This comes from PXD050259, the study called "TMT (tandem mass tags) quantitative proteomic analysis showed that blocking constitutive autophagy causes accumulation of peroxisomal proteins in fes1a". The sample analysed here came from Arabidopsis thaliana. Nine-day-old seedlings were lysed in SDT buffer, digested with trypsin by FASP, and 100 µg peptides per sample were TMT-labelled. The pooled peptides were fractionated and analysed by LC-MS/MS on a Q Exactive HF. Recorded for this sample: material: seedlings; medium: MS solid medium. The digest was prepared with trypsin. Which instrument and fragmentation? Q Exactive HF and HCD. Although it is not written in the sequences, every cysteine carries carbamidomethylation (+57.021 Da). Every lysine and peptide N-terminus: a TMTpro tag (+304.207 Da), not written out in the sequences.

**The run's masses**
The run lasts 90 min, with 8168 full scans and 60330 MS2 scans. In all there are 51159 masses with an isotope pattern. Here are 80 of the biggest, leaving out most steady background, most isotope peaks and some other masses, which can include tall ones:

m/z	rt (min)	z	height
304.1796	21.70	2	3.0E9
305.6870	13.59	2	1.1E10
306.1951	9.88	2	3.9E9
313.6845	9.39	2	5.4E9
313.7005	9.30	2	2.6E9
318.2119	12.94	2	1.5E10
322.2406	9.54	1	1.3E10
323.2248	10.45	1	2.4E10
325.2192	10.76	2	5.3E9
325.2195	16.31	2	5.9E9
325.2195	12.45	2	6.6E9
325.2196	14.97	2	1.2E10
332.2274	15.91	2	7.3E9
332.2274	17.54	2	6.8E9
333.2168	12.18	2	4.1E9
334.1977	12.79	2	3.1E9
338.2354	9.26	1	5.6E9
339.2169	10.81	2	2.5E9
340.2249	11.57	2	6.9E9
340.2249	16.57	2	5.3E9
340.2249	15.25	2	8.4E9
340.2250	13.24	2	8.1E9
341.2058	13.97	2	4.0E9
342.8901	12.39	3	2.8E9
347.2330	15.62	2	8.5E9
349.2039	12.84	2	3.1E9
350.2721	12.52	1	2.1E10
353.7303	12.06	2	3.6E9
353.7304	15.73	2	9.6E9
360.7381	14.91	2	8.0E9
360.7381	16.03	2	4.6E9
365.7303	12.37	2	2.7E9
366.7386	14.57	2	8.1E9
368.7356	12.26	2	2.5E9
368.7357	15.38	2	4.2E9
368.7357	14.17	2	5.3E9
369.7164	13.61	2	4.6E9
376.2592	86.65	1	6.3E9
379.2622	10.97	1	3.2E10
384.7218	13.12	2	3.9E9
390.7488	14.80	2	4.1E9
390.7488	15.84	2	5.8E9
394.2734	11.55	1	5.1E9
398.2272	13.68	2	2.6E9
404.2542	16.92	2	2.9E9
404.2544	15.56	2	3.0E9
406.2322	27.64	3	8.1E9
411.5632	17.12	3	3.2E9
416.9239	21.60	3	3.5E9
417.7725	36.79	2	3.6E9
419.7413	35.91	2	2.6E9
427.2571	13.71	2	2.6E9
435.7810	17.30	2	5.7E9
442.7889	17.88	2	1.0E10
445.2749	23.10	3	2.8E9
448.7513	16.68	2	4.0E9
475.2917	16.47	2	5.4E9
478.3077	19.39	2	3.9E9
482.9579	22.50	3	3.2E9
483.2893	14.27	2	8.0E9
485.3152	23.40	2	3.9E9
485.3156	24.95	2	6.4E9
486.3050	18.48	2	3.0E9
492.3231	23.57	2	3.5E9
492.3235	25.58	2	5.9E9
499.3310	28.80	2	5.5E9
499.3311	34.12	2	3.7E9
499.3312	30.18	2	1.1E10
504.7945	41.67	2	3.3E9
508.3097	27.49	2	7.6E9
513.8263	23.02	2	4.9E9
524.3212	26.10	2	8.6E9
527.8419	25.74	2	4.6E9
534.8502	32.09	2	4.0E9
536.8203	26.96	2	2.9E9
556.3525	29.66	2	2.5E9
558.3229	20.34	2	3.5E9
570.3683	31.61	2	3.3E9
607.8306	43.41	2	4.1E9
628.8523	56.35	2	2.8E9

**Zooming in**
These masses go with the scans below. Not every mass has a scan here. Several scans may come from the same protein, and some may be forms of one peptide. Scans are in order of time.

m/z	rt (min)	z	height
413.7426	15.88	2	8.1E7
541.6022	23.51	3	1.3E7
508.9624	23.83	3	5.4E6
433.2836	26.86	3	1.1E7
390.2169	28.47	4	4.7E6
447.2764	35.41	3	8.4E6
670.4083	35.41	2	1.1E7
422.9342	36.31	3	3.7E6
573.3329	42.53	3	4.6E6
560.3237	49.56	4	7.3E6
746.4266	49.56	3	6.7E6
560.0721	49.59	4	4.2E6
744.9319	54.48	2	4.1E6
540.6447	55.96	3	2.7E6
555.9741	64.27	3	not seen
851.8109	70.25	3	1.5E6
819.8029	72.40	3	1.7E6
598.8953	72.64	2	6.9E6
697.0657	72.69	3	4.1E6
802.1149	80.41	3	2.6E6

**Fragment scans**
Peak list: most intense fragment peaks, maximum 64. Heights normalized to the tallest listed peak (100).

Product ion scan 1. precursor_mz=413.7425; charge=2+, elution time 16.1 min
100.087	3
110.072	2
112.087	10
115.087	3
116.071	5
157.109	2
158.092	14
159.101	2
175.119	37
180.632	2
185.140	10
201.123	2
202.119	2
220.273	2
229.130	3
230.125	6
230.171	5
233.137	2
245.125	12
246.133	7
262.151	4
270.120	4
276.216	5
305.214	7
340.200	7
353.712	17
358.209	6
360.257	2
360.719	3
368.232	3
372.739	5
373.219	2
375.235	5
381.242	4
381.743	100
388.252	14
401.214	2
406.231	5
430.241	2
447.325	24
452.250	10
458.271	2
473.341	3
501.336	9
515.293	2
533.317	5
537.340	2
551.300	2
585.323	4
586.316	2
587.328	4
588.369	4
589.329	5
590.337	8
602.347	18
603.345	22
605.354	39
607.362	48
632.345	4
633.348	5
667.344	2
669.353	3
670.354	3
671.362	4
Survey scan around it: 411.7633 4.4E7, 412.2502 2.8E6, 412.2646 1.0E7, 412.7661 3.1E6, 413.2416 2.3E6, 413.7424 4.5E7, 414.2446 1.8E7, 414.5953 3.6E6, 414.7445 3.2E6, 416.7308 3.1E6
Fragment assignments: none made
Peptide matches: unidentified

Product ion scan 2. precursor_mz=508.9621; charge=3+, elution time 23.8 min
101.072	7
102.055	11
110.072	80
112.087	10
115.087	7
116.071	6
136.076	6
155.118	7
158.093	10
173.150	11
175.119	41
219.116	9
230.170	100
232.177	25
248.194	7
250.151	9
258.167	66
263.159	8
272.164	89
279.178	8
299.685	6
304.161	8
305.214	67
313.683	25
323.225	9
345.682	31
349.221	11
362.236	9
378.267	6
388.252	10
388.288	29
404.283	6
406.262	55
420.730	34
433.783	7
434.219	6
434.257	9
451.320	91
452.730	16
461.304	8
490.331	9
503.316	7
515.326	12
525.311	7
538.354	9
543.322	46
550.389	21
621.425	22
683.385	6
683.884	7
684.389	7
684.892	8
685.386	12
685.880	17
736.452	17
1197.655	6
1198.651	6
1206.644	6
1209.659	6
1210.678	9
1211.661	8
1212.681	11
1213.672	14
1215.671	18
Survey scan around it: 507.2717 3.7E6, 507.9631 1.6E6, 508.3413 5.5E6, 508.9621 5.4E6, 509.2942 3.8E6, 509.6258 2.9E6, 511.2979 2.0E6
Fragment assignments: 451.320: y1 +K; 550.389: y2 +V; 621.425: y3 +A; 736.452: y4 +D; 279.178: y5^3 +V; 406.262: b1 +T; 543.322: b2 +H; 272.164: b2^2; 345.682: b3^2 +M(ox); 452.730: b5^2 +VD; 525.311: b2-H2O; 263.159: b2-H2O^2; 378.267: a1; 515.326: a2; 110.072: immonium H; 305.214: cleaved tag
Peptide matches:
1) THM(ox)VDAVK (very high, 99%)

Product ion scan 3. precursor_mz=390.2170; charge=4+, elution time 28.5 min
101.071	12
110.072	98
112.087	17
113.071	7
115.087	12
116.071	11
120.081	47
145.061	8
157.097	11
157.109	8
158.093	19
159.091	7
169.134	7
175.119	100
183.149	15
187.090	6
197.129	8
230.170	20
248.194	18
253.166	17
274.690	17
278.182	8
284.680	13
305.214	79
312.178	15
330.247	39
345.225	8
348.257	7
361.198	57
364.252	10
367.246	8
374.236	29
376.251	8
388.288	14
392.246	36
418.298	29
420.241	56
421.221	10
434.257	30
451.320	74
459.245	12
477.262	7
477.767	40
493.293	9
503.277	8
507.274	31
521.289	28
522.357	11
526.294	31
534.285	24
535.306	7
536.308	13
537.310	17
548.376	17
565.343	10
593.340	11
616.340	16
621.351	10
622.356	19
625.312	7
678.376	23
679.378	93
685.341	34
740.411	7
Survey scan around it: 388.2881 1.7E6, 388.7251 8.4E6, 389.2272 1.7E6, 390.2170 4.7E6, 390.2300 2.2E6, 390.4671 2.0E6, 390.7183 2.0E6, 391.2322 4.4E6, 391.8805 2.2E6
Fragment assignments: 175.119: y1 +R; 312.178: y2 +H; 459.245: y3 +F; 685.341: y5 +PE; 421.221: y6^2 +R; 477.767: y7^2 +I; 526.294: y8^2 +P; 392.246: b1 +S; 507.274: b2 +D; 157.109: y1-H2O; 158.093: y1-NH3; 364.252: a1; 367.246: internal PIR; 593.340: internal PIRPE; 740.411: internal PIRPEF; 110.072: immonium H; 112.087: immonium R-NH3; 120.081: immonium F; 305.214: cleaved tag
Peptide matches:
1) SDPIRPEFHR (very high, 99%)

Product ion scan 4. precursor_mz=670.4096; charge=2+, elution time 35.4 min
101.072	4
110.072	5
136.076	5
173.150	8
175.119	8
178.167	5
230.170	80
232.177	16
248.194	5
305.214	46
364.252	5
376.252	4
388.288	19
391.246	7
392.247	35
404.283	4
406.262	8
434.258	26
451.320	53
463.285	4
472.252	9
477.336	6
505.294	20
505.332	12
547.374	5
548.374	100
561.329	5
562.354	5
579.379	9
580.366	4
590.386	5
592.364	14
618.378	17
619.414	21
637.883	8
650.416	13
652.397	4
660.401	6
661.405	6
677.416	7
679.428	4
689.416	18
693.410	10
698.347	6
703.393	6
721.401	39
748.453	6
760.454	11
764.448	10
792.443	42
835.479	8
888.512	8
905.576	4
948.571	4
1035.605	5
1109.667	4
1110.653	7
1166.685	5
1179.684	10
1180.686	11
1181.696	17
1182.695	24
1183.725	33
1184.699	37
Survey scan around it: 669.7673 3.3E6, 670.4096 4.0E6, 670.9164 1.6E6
Fragment assignments: 451.320: y1 +K; 548.374: y2 +P; 619.414: y3 +A; 748.453: y4 +E; 835.479: y5 +S; 948.571: y6 +L; 392.247: b1 +S; 505.332: b2 +L; 592.364: b3 +S; 721.401: b4 +E; 792.443: b5 +A; 703.393: b4-H2O; 364.252: a1; 477.336: a2; 693.410: a4; 764.448: a5; 661.405: precursor-H2O^2; 305.214: cleaved tag
Peptide matches:
1) SLSEAPK (very high, 99%)

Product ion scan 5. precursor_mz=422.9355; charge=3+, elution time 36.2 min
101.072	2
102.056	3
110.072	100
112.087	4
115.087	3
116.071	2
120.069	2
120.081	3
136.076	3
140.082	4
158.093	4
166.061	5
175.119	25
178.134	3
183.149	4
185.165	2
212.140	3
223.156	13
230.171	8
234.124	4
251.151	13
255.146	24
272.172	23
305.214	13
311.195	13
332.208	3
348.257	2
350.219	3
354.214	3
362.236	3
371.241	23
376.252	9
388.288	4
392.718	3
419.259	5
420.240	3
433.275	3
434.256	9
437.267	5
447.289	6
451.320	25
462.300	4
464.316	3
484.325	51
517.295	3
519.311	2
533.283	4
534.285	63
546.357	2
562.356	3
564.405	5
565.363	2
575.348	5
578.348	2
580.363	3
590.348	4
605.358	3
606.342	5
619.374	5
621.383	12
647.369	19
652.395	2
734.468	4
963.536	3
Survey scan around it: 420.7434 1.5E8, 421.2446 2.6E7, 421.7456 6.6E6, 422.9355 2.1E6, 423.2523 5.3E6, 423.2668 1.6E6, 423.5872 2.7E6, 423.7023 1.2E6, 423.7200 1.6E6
Fragment assignments: 175.119: y1 +R; 272.172: y2 +P; 371.241: y3 +V; 484.325: y4 +L; 734.468: y6 +HI; 158.093: y1-NH3; 255.146: y2-NH3; 354.214: y3-NH3; 223.156: internal HI-CO; 251.151: internal HI; 110.072: immonium H; 112.087: immonium R-NH3; 305.214: cleaved tag
Peptide matches:
1) IDHILVPR (low, 60%)
2) IDIHLVPR (very low, 10%)
3) none of these (very low, 30%)
Two adjacent residues could be the other way round.

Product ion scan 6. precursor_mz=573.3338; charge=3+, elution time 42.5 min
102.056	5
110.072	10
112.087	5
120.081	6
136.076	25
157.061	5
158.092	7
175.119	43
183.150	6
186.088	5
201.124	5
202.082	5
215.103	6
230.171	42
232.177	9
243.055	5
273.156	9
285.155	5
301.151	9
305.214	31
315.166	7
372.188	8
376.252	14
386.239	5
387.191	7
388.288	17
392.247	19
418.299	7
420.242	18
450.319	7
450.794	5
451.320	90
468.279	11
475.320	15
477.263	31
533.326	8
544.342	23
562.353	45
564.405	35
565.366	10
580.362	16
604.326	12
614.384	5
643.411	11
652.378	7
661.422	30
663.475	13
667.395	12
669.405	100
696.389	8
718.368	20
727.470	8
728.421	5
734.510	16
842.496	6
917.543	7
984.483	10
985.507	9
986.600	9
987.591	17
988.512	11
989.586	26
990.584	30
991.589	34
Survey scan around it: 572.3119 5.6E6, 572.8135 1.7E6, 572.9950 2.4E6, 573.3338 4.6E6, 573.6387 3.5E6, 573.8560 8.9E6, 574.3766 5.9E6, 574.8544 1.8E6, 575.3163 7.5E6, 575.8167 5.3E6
Fragment assignments: 451.320: y1 +K; 580.362: y2 +E; 667.395: y3 +S; 376.252: b1 +A; 475.320: b2 +V; 562.353: b3 +S; 661.422: b4 +V; 544.342: b3-H2O; 643.411: b4-H2O; 102.056: immonium E; 305.214: cleaved tag
Peptide matches:
1) AVSVVDSSSEK at M+2 (very high, 99%)

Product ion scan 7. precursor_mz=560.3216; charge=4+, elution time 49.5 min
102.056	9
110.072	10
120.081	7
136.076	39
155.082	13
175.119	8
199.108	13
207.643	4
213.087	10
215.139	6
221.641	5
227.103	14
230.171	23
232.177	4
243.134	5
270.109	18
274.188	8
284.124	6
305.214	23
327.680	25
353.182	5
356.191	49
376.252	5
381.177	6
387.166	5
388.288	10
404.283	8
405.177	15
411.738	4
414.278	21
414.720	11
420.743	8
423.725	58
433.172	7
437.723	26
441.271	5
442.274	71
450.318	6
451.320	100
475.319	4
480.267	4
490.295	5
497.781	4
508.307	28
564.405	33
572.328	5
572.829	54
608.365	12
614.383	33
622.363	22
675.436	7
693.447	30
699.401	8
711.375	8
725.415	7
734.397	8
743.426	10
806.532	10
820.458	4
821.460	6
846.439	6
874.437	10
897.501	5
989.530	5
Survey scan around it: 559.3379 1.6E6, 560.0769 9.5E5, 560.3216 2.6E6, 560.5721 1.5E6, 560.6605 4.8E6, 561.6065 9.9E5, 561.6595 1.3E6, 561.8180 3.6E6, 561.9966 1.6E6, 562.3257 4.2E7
Fragment assignments: 451.320: y1 +K; 614.383: y2 +Y; 743.426: y3 +E; 420.743: y4^2 +P; 897.501: y5 +G; 497.781: y6^2 +P; 508.307: b3^2 +KYD; 572.829: b4^2 +E; 622.363: b5^2 +V; 699.401: b7^2 +PG; 725.415: y3-H2O; 411.738: y4-H2O^2; 284.124: internal GPE; 381.177: internal PGPE; 102.056: immonium E; 136.076: immonium Y; 305.214: cleaved tag
Peptide matches:
1) KYDEVPGPEYK at M+1 (very high, 99%)

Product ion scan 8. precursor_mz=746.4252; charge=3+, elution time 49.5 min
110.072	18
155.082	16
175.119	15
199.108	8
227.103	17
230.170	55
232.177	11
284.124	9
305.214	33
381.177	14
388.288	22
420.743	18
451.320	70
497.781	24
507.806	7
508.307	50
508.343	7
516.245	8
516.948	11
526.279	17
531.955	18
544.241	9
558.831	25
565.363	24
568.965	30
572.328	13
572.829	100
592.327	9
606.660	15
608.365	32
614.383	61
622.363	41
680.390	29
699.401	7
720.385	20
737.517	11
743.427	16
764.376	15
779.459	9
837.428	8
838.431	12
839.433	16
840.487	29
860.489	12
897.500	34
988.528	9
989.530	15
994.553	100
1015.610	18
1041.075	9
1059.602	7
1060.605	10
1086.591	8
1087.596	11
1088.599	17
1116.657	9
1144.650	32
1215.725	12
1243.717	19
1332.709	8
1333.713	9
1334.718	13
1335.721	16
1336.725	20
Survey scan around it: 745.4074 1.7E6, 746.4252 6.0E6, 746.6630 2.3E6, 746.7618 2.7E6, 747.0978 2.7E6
Fragment assignments: 451.320: y1 +K; 614.383: y2 +Y; 743.427: y3 +E; 840.487: y4 +P; 420.743: y4^2; 897.500: y5 +G; 994.553: y6 +P; 497.781: y6^2; 737.517: b1 +K; 1015.610: b3 +YD; 508.307: b3^2; 1144.650: b4 +E; 572.829: b4^2; 1243.717: b5 +V; 622.363: b5^2; 699.401: b7^2 +PG; 1116.657: a4; 1215.725: a5; 155.082: internal PG; 199.108: internal PE-CO; 227.103: internal PE; 284.124: internal GPE; 381.177: internal PGPE; 544.241: internal PGPEY; 305.214: cleaved tag
Peptide matches:
1) KYDEVPGPEYK (very high, 99%)

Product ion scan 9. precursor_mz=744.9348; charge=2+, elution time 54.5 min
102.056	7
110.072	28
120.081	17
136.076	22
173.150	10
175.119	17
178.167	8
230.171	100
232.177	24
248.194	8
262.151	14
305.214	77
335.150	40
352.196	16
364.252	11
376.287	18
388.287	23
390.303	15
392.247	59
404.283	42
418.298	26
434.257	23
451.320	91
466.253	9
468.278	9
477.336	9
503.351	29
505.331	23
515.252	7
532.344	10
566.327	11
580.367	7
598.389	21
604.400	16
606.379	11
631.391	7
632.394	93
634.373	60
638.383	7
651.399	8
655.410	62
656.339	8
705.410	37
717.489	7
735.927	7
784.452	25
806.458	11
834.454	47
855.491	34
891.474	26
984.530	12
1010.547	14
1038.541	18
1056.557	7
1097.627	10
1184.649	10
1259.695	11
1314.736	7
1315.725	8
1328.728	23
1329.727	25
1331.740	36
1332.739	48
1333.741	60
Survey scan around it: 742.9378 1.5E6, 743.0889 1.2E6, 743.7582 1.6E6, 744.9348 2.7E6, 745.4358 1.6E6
Fragment assignments: 451.320: y1 +K; 598.389: y2 +F; 655.410: y3 +G; 784.452: y4 +E; 855.491: y5 +A; 392.247: b1 +S; 634.373: b3 +EI; 705.410: b4 +A; 834.454: b5 +E; 891.474: b6 +G; 1038.541: b7 +F; 638.383: y3-NH3; 364.252: a1; 606.379: a3; 806.458: a5; 1010.547: a7; 735.927: precursor-H2O^2; 102.056: immonium E; 120.081: immonium F; 305.214: cleaved tag
Peptide matches:
1) SEIAEGFK (low, 50%)
2) SIEEAGFK (very low, 5%)
3) none of these (low, 45%)

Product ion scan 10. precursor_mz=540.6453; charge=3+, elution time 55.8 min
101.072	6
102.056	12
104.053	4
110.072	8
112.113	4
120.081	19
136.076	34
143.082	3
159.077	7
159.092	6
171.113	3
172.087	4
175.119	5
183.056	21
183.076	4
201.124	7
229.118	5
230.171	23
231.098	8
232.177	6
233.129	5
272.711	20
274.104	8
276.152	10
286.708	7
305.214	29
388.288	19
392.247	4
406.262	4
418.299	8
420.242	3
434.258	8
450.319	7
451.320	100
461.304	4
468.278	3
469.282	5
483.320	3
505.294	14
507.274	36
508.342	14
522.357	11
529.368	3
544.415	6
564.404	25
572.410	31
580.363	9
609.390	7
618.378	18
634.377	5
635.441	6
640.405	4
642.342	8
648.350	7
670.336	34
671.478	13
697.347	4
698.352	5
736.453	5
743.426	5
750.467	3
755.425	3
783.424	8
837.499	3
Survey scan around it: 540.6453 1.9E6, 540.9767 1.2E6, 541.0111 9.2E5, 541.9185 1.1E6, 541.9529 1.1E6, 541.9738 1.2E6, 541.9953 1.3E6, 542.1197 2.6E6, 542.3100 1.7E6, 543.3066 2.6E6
Fragment assignments: 451.320: y1 +K; 564.404: y2 +I; 736.453: y4 +GD; 837.499: y5 +T; 392.247: b1 +S; 507.274: b2 +D; 670.336: b3 +Y; 783.424: b4 +I; 642.342: a3; 755.425: a4; 274.104: internal TGD; 136.076: immonium Y; 305.214: cleaved tag
Peptide matches:
1) SDYITGDIK (very high, 99%)

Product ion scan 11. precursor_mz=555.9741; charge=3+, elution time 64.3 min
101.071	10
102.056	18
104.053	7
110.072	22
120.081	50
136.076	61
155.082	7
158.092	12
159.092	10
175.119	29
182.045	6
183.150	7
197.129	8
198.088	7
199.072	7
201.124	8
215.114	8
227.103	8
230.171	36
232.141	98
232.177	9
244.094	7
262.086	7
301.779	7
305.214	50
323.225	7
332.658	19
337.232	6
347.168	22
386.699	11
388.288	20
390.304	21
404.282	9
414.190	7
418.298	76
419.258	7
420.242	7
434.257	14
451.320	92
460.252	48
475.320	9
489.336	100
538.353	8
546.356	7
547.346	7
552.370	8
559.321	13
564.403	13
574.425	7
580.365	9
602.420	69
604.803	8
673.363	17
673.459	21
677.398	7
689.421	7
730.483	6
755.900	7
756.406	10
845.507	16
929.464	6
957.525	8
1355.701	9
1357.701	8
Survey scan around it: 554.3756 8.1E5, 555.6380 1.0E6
Fragment assignments: 175.119: y1 +R; 232.141: y2 +G; 347.168: y3 +D; 460.252: y4 +L; 559.321: y5 +V; 673.363: y6 +N; 418.298: b1 +L; 489.336: b2 +A; 602.420: b3 +L; 673.459: b4 +A; 730.483: b5 +G; 845.507: b6 +D; 158.092: y1-NH3; 215.114: y2-NH3; 390.304: a1; 574.425: a3; 244.094: internal AGD; 262.086: internal M(ox)N; 104.053: immonium M; 305.214: cleaved tag
Peptide matches:
1) LALAGDM(ox)NVLDGR at M+1 (very high, 99%)

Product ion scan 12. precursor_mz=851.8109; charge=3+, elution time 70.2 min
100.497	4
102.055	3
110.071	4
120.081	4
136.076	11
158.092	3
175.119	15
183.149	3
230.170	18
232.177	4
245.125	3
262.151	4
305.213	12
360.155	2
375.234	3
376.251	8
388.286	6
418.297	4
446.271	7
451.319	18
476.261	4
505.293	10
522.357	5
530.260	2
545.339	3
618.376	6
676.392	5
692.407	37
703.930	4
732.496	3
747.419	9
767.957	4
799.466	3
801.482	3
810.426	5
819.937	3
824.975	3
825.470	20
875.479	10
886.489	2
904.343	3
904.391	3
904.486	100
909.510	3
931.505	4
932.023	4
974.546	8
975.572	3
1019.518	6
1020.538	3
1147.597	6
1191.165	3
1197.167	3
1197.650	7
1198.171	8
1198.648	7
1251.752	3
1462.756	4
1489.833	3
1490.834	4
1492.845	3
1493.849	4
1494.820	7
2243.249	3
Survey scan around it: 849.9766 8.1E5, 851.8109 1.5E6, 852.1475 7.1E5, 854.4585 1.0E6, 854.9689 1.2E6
Fragment assignments: 175.119: y1 +R; 262.151: y2 +S; 375.234: y3 +L; 446.271: y4 +A; 545.339: y5 +V; 692.407: y6 +F; 904.486: y8 +PD; 1019.518: y9 +D; 376.251: b1 +A; 505.293: b2 +E; 618.376: b3 +L; 747.419: b4 +E; 875.479: b5 +Q; 974.546: b6 +V; 703.930: b7^2 +K; 767.957: b8^2 +Q; 825.470: b9^2 +D; 931.505: b11^2 +PD; 158.092: y1-NH3; 245.125: y2-NH3; 360.155: internal PDF; 530.260: internal PDFVA; 676.392: internal KQD; 102.055: immonium E; 120.081: immonium F; 305.213: cleaved tag
Peptide matches:
1) AELEQVKQDPDFVALSR (very high, 99%)

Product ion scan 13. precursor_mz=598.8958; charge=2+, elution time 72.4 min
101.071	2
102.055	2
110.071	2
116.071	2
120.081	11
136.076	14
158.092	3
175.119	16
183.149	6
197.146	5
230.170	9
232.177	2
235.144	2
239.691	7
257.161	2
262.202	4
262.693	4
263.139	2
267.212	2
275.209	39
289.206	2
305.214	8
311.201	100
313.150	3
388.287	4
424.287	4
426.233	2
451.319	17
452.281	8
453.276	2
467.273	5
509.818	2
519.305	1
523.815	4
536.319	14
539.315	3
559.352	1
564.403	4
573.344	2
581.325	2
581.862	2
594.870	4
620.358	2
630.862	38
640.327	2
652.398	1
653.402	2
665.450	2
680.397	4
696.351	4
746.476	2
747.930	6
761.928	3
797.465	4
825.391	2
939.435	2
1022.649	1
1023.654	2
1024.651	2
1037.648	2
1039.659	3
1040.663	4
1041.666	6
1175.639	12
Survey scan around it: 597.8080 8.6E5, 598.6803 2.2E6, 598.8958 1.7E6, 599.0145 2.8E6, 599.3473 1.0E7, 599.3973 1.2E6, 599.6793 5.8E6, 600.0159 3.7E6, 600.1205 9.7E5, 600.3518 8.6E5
Fragment assignments: none made
Peptide matches: unknown

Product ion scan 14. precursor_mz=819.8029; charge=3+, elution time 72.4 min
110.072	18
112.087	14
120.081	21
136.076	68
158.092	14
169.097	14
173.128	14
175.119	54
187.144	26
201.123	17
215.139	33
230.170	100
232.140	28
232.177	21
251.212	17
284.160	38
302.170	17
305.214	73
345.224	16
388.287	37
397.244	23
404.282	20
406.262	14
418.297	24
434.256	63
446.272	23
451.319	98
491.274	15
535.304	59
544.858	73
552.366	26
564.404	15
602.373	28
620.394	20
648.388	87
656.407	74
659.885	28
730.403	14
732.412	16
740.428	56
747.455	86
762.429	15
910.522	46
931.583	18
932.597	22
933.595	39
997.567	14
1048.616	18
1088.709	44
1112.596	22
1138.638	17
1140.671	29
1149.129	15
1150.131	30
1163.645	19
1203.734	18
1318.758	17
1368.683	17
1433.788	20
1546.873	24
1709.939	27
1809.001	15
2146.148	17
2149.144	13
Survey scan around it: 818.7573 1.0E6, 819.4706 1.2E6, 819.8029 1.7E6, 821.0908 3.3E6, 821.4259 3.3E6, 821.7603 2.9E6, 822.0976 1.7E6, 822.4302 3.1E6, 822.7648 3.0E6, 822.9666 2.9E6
Fragment assignments: 175.119: y1 +R; 232.140: y2 +G; 345.224: y3 +I; 446.272: y4 +T; 656.407: y6 +PI; 1088.709: y7 +K; 544.858: y7^2; 1203.734: y8 +D; 602.373: y8^2; 1318.758: y9 +D; 659.885: y9^2; 1433.788: y10 +D; 1546.873: y11 +L; 1709.939: y12 +Y; 1809.001: y13 +V; 434.256: b1 +E; 535.304: b2 +T; 648.388: b3 +I; 747.455: b4 +V; 910.522: b5 +Y; 1138.638: b7 +LD; 1368.683: b9 +DD; 158.092: y1-NH3; 406.262: a1; 620.394: a3; 187.144: internal TI-CO; 215.139: internal TI; 112.087: immonium R-NH3; 136.076: immonium Y; 305.214: cleaved tag
Peptide matches:
1) ETIVYLDDDKPITIGR at M+1 (very high, 99%)

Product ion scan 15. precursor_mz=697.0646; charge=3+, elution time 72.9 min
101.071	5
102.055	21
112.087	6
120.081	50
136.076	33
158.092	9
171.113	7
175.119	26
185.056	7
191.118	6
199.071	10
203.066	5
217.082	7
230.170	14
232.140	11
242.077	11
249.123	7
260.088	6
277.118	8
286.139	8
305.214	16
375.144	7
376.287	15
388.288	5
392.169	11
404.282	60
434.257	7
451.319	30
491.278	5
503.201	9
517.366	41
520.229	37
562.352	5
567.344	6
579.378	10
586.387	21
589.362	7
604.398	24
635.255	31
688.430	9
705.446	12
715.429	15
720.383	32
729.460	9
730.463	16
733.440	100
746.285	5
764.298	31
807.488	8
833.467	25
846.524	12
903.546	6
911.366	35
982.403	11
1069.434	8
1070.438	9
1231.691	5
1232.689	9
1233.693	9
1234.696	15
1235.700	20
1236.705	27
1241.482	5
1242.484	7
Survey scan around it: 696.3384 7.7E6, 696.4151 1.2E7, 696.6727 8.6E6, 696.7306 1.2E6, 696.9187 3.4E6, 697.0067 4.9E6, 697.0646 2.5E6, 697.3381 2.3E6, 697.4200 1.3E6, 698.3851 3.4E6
Fragment assignments: 451.319: y1 +K; 579.378: y2 +Q; 807.488: y4 +DL; 491.278: b2 +GE; 720.383: b4 +TQ; 833.467: b5 +L; 562.352: y2-NH3; 903.546: y5-NH3; 101.071: immonium Q; 102.055: immonium E; 136.076: immonium Y; 305.214: cleaved tag
Peptide matches:
1) GETQLYATIDLQK at M+1 (moderate, 75%)
2) none of these (very low, 25%)
Probable second peptide in the scan: VISELGDSAFEDQCGR, 3+, precursor 696.34. Ions: 175.119: y1; 232.140: y2; 392.169: y3; 517.366: b2; 520.229: y4; 604.398: b3; 635.255: y5; 733.440: b4; 764.298: y6; 846.524: b5; 911.366: y7; 982.403: y8; 1069.434: y9; 1241.482: y11

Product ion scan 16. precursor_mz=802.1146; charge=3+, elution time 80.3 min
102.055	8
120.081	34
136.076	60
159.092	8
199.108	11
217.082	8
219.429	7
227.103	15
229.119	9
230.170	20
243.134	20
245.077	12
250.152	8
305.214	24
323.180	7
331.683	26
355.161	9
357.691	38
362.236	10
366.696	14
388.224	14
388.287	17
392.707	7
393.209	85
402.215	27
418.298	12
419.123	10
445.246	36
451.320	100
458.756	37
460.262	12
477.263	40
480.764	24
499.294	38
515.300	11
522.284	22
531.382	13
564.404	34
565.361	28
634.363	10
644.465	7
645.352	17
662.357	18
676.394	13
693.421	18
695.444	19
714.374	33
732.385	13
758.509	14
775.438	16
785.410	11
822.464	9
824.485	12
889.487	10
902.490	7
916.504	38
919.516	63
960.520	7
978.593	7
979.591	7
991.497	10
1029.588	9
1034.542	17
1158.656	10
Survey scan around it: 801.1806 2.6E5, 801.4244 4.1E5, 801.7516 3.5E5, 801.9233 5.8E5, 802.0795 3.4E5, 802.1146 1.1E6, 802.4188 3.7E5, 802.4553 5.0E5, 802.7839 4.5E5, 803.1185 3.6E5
Fragment assignments: 451.320: y1 +K; 565.361: y2 +N; 693.421: y3 +Q; 822.464: y4 +E; 919.516: y5 +P; 460.262: y5^2; 1034.542: y6 +D; 362.236: b1 +G; 477.263: b2 +D; 645.352: b4 +PA; 732.385: b5 +S; 916.504: b7 +AL; 1029.588: b8 +L; 676.394: y3-NH3; 902.490: y5-NH3; 714.374: b5-H2O; 785.410: b6-H2O; 355.161: internal PEQ; 102.055: immonium E; 305.214: cleaved tag
Peptide matches:
1) GDPASALLEVLDPEQNK (very high, 99%)
Probable second peptide in the scan: GHYLNATAGTCEEMIK, 3+, precursor 801.74. Ions: 499.294: b2; 564.404: y2; 662.357: b3; 695.444: y3; 775.438: b4; 824.485: y4; 889.487: b5; 960.520: b6

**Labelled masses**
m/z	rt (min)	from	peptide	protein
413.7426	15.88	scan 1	no label	-
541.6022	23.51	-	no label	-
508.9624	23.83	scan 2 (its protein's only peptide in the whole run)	THM(ox)VDAVK	PAE3 (rests on one peptide)
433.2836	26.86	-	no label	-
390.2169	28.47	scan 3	SDPIRPEFHR	CNX1
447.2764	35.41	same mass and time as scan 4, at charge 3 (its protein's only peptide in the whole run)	SLSEAPK	LUT2 (rests on one peptide)
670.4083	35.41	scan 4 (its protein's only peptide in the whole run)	SLSEAPK	LUT2 (rests on one peptide)
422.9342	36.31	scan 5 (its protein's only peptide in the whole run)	IDHILVPR (uncertain)	MYOB6, if the peptide is right (rests on one peptide)
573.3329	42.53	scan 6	AVSVVDSSSEK at M+2	CNX1
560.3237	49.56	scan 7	KYDEVPGPEYK at M+1	CNX1
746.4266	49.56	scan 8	KYDEVPGPEYK	CNX1
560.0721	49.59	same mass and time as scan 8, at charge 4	KYDEVPGPEYK	CNX1
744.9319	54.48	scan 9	SEIAEGFK (only a guess)	-
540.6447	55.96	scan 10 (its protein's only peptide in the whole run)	SDYITGDIK	SCPL20 (rests on one peptide)
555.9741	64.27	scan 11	LALAGDM(ox)NVLDGR at M+1	LON2
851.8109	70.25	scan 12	AELEQVKQDPDFVALSR	LON2
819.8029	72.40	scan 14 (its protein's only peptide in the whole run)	ETIVYLDDDKPITIGR at M+1	LUT2 (rests on one peptide)
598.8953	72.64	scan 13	no label	-
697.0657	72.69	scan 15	GETQLYATIDLQK at M+1 (uncertain)	PLDALPHA1, if the peptide is right
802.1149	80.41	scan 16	GDPASALLEVLDPEQNK	LON2

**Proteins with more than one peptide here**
- Scans 3, 6, 7 and 8: 3 peptides of Molybdopterin biosynthesis protein CNX1 (CNX1, Q39054). These scans cover residues 365-374, 458-468 and 491-501 of its 670 residues.
- Scans 4 and 14: 2 peptides of Lycopene epsilon cyclase, chloroplastic (LUT2, Q38932). These scans cover residues 169-184 and 395-401 of its 524 residues.
- Scans 11, 12 and 16: 3 peptides of Lon protease homolog 2, peroxisomal (LON2, O64948). These scans cover residues 165-181, 486-502 and 754-766 of its 888 residues.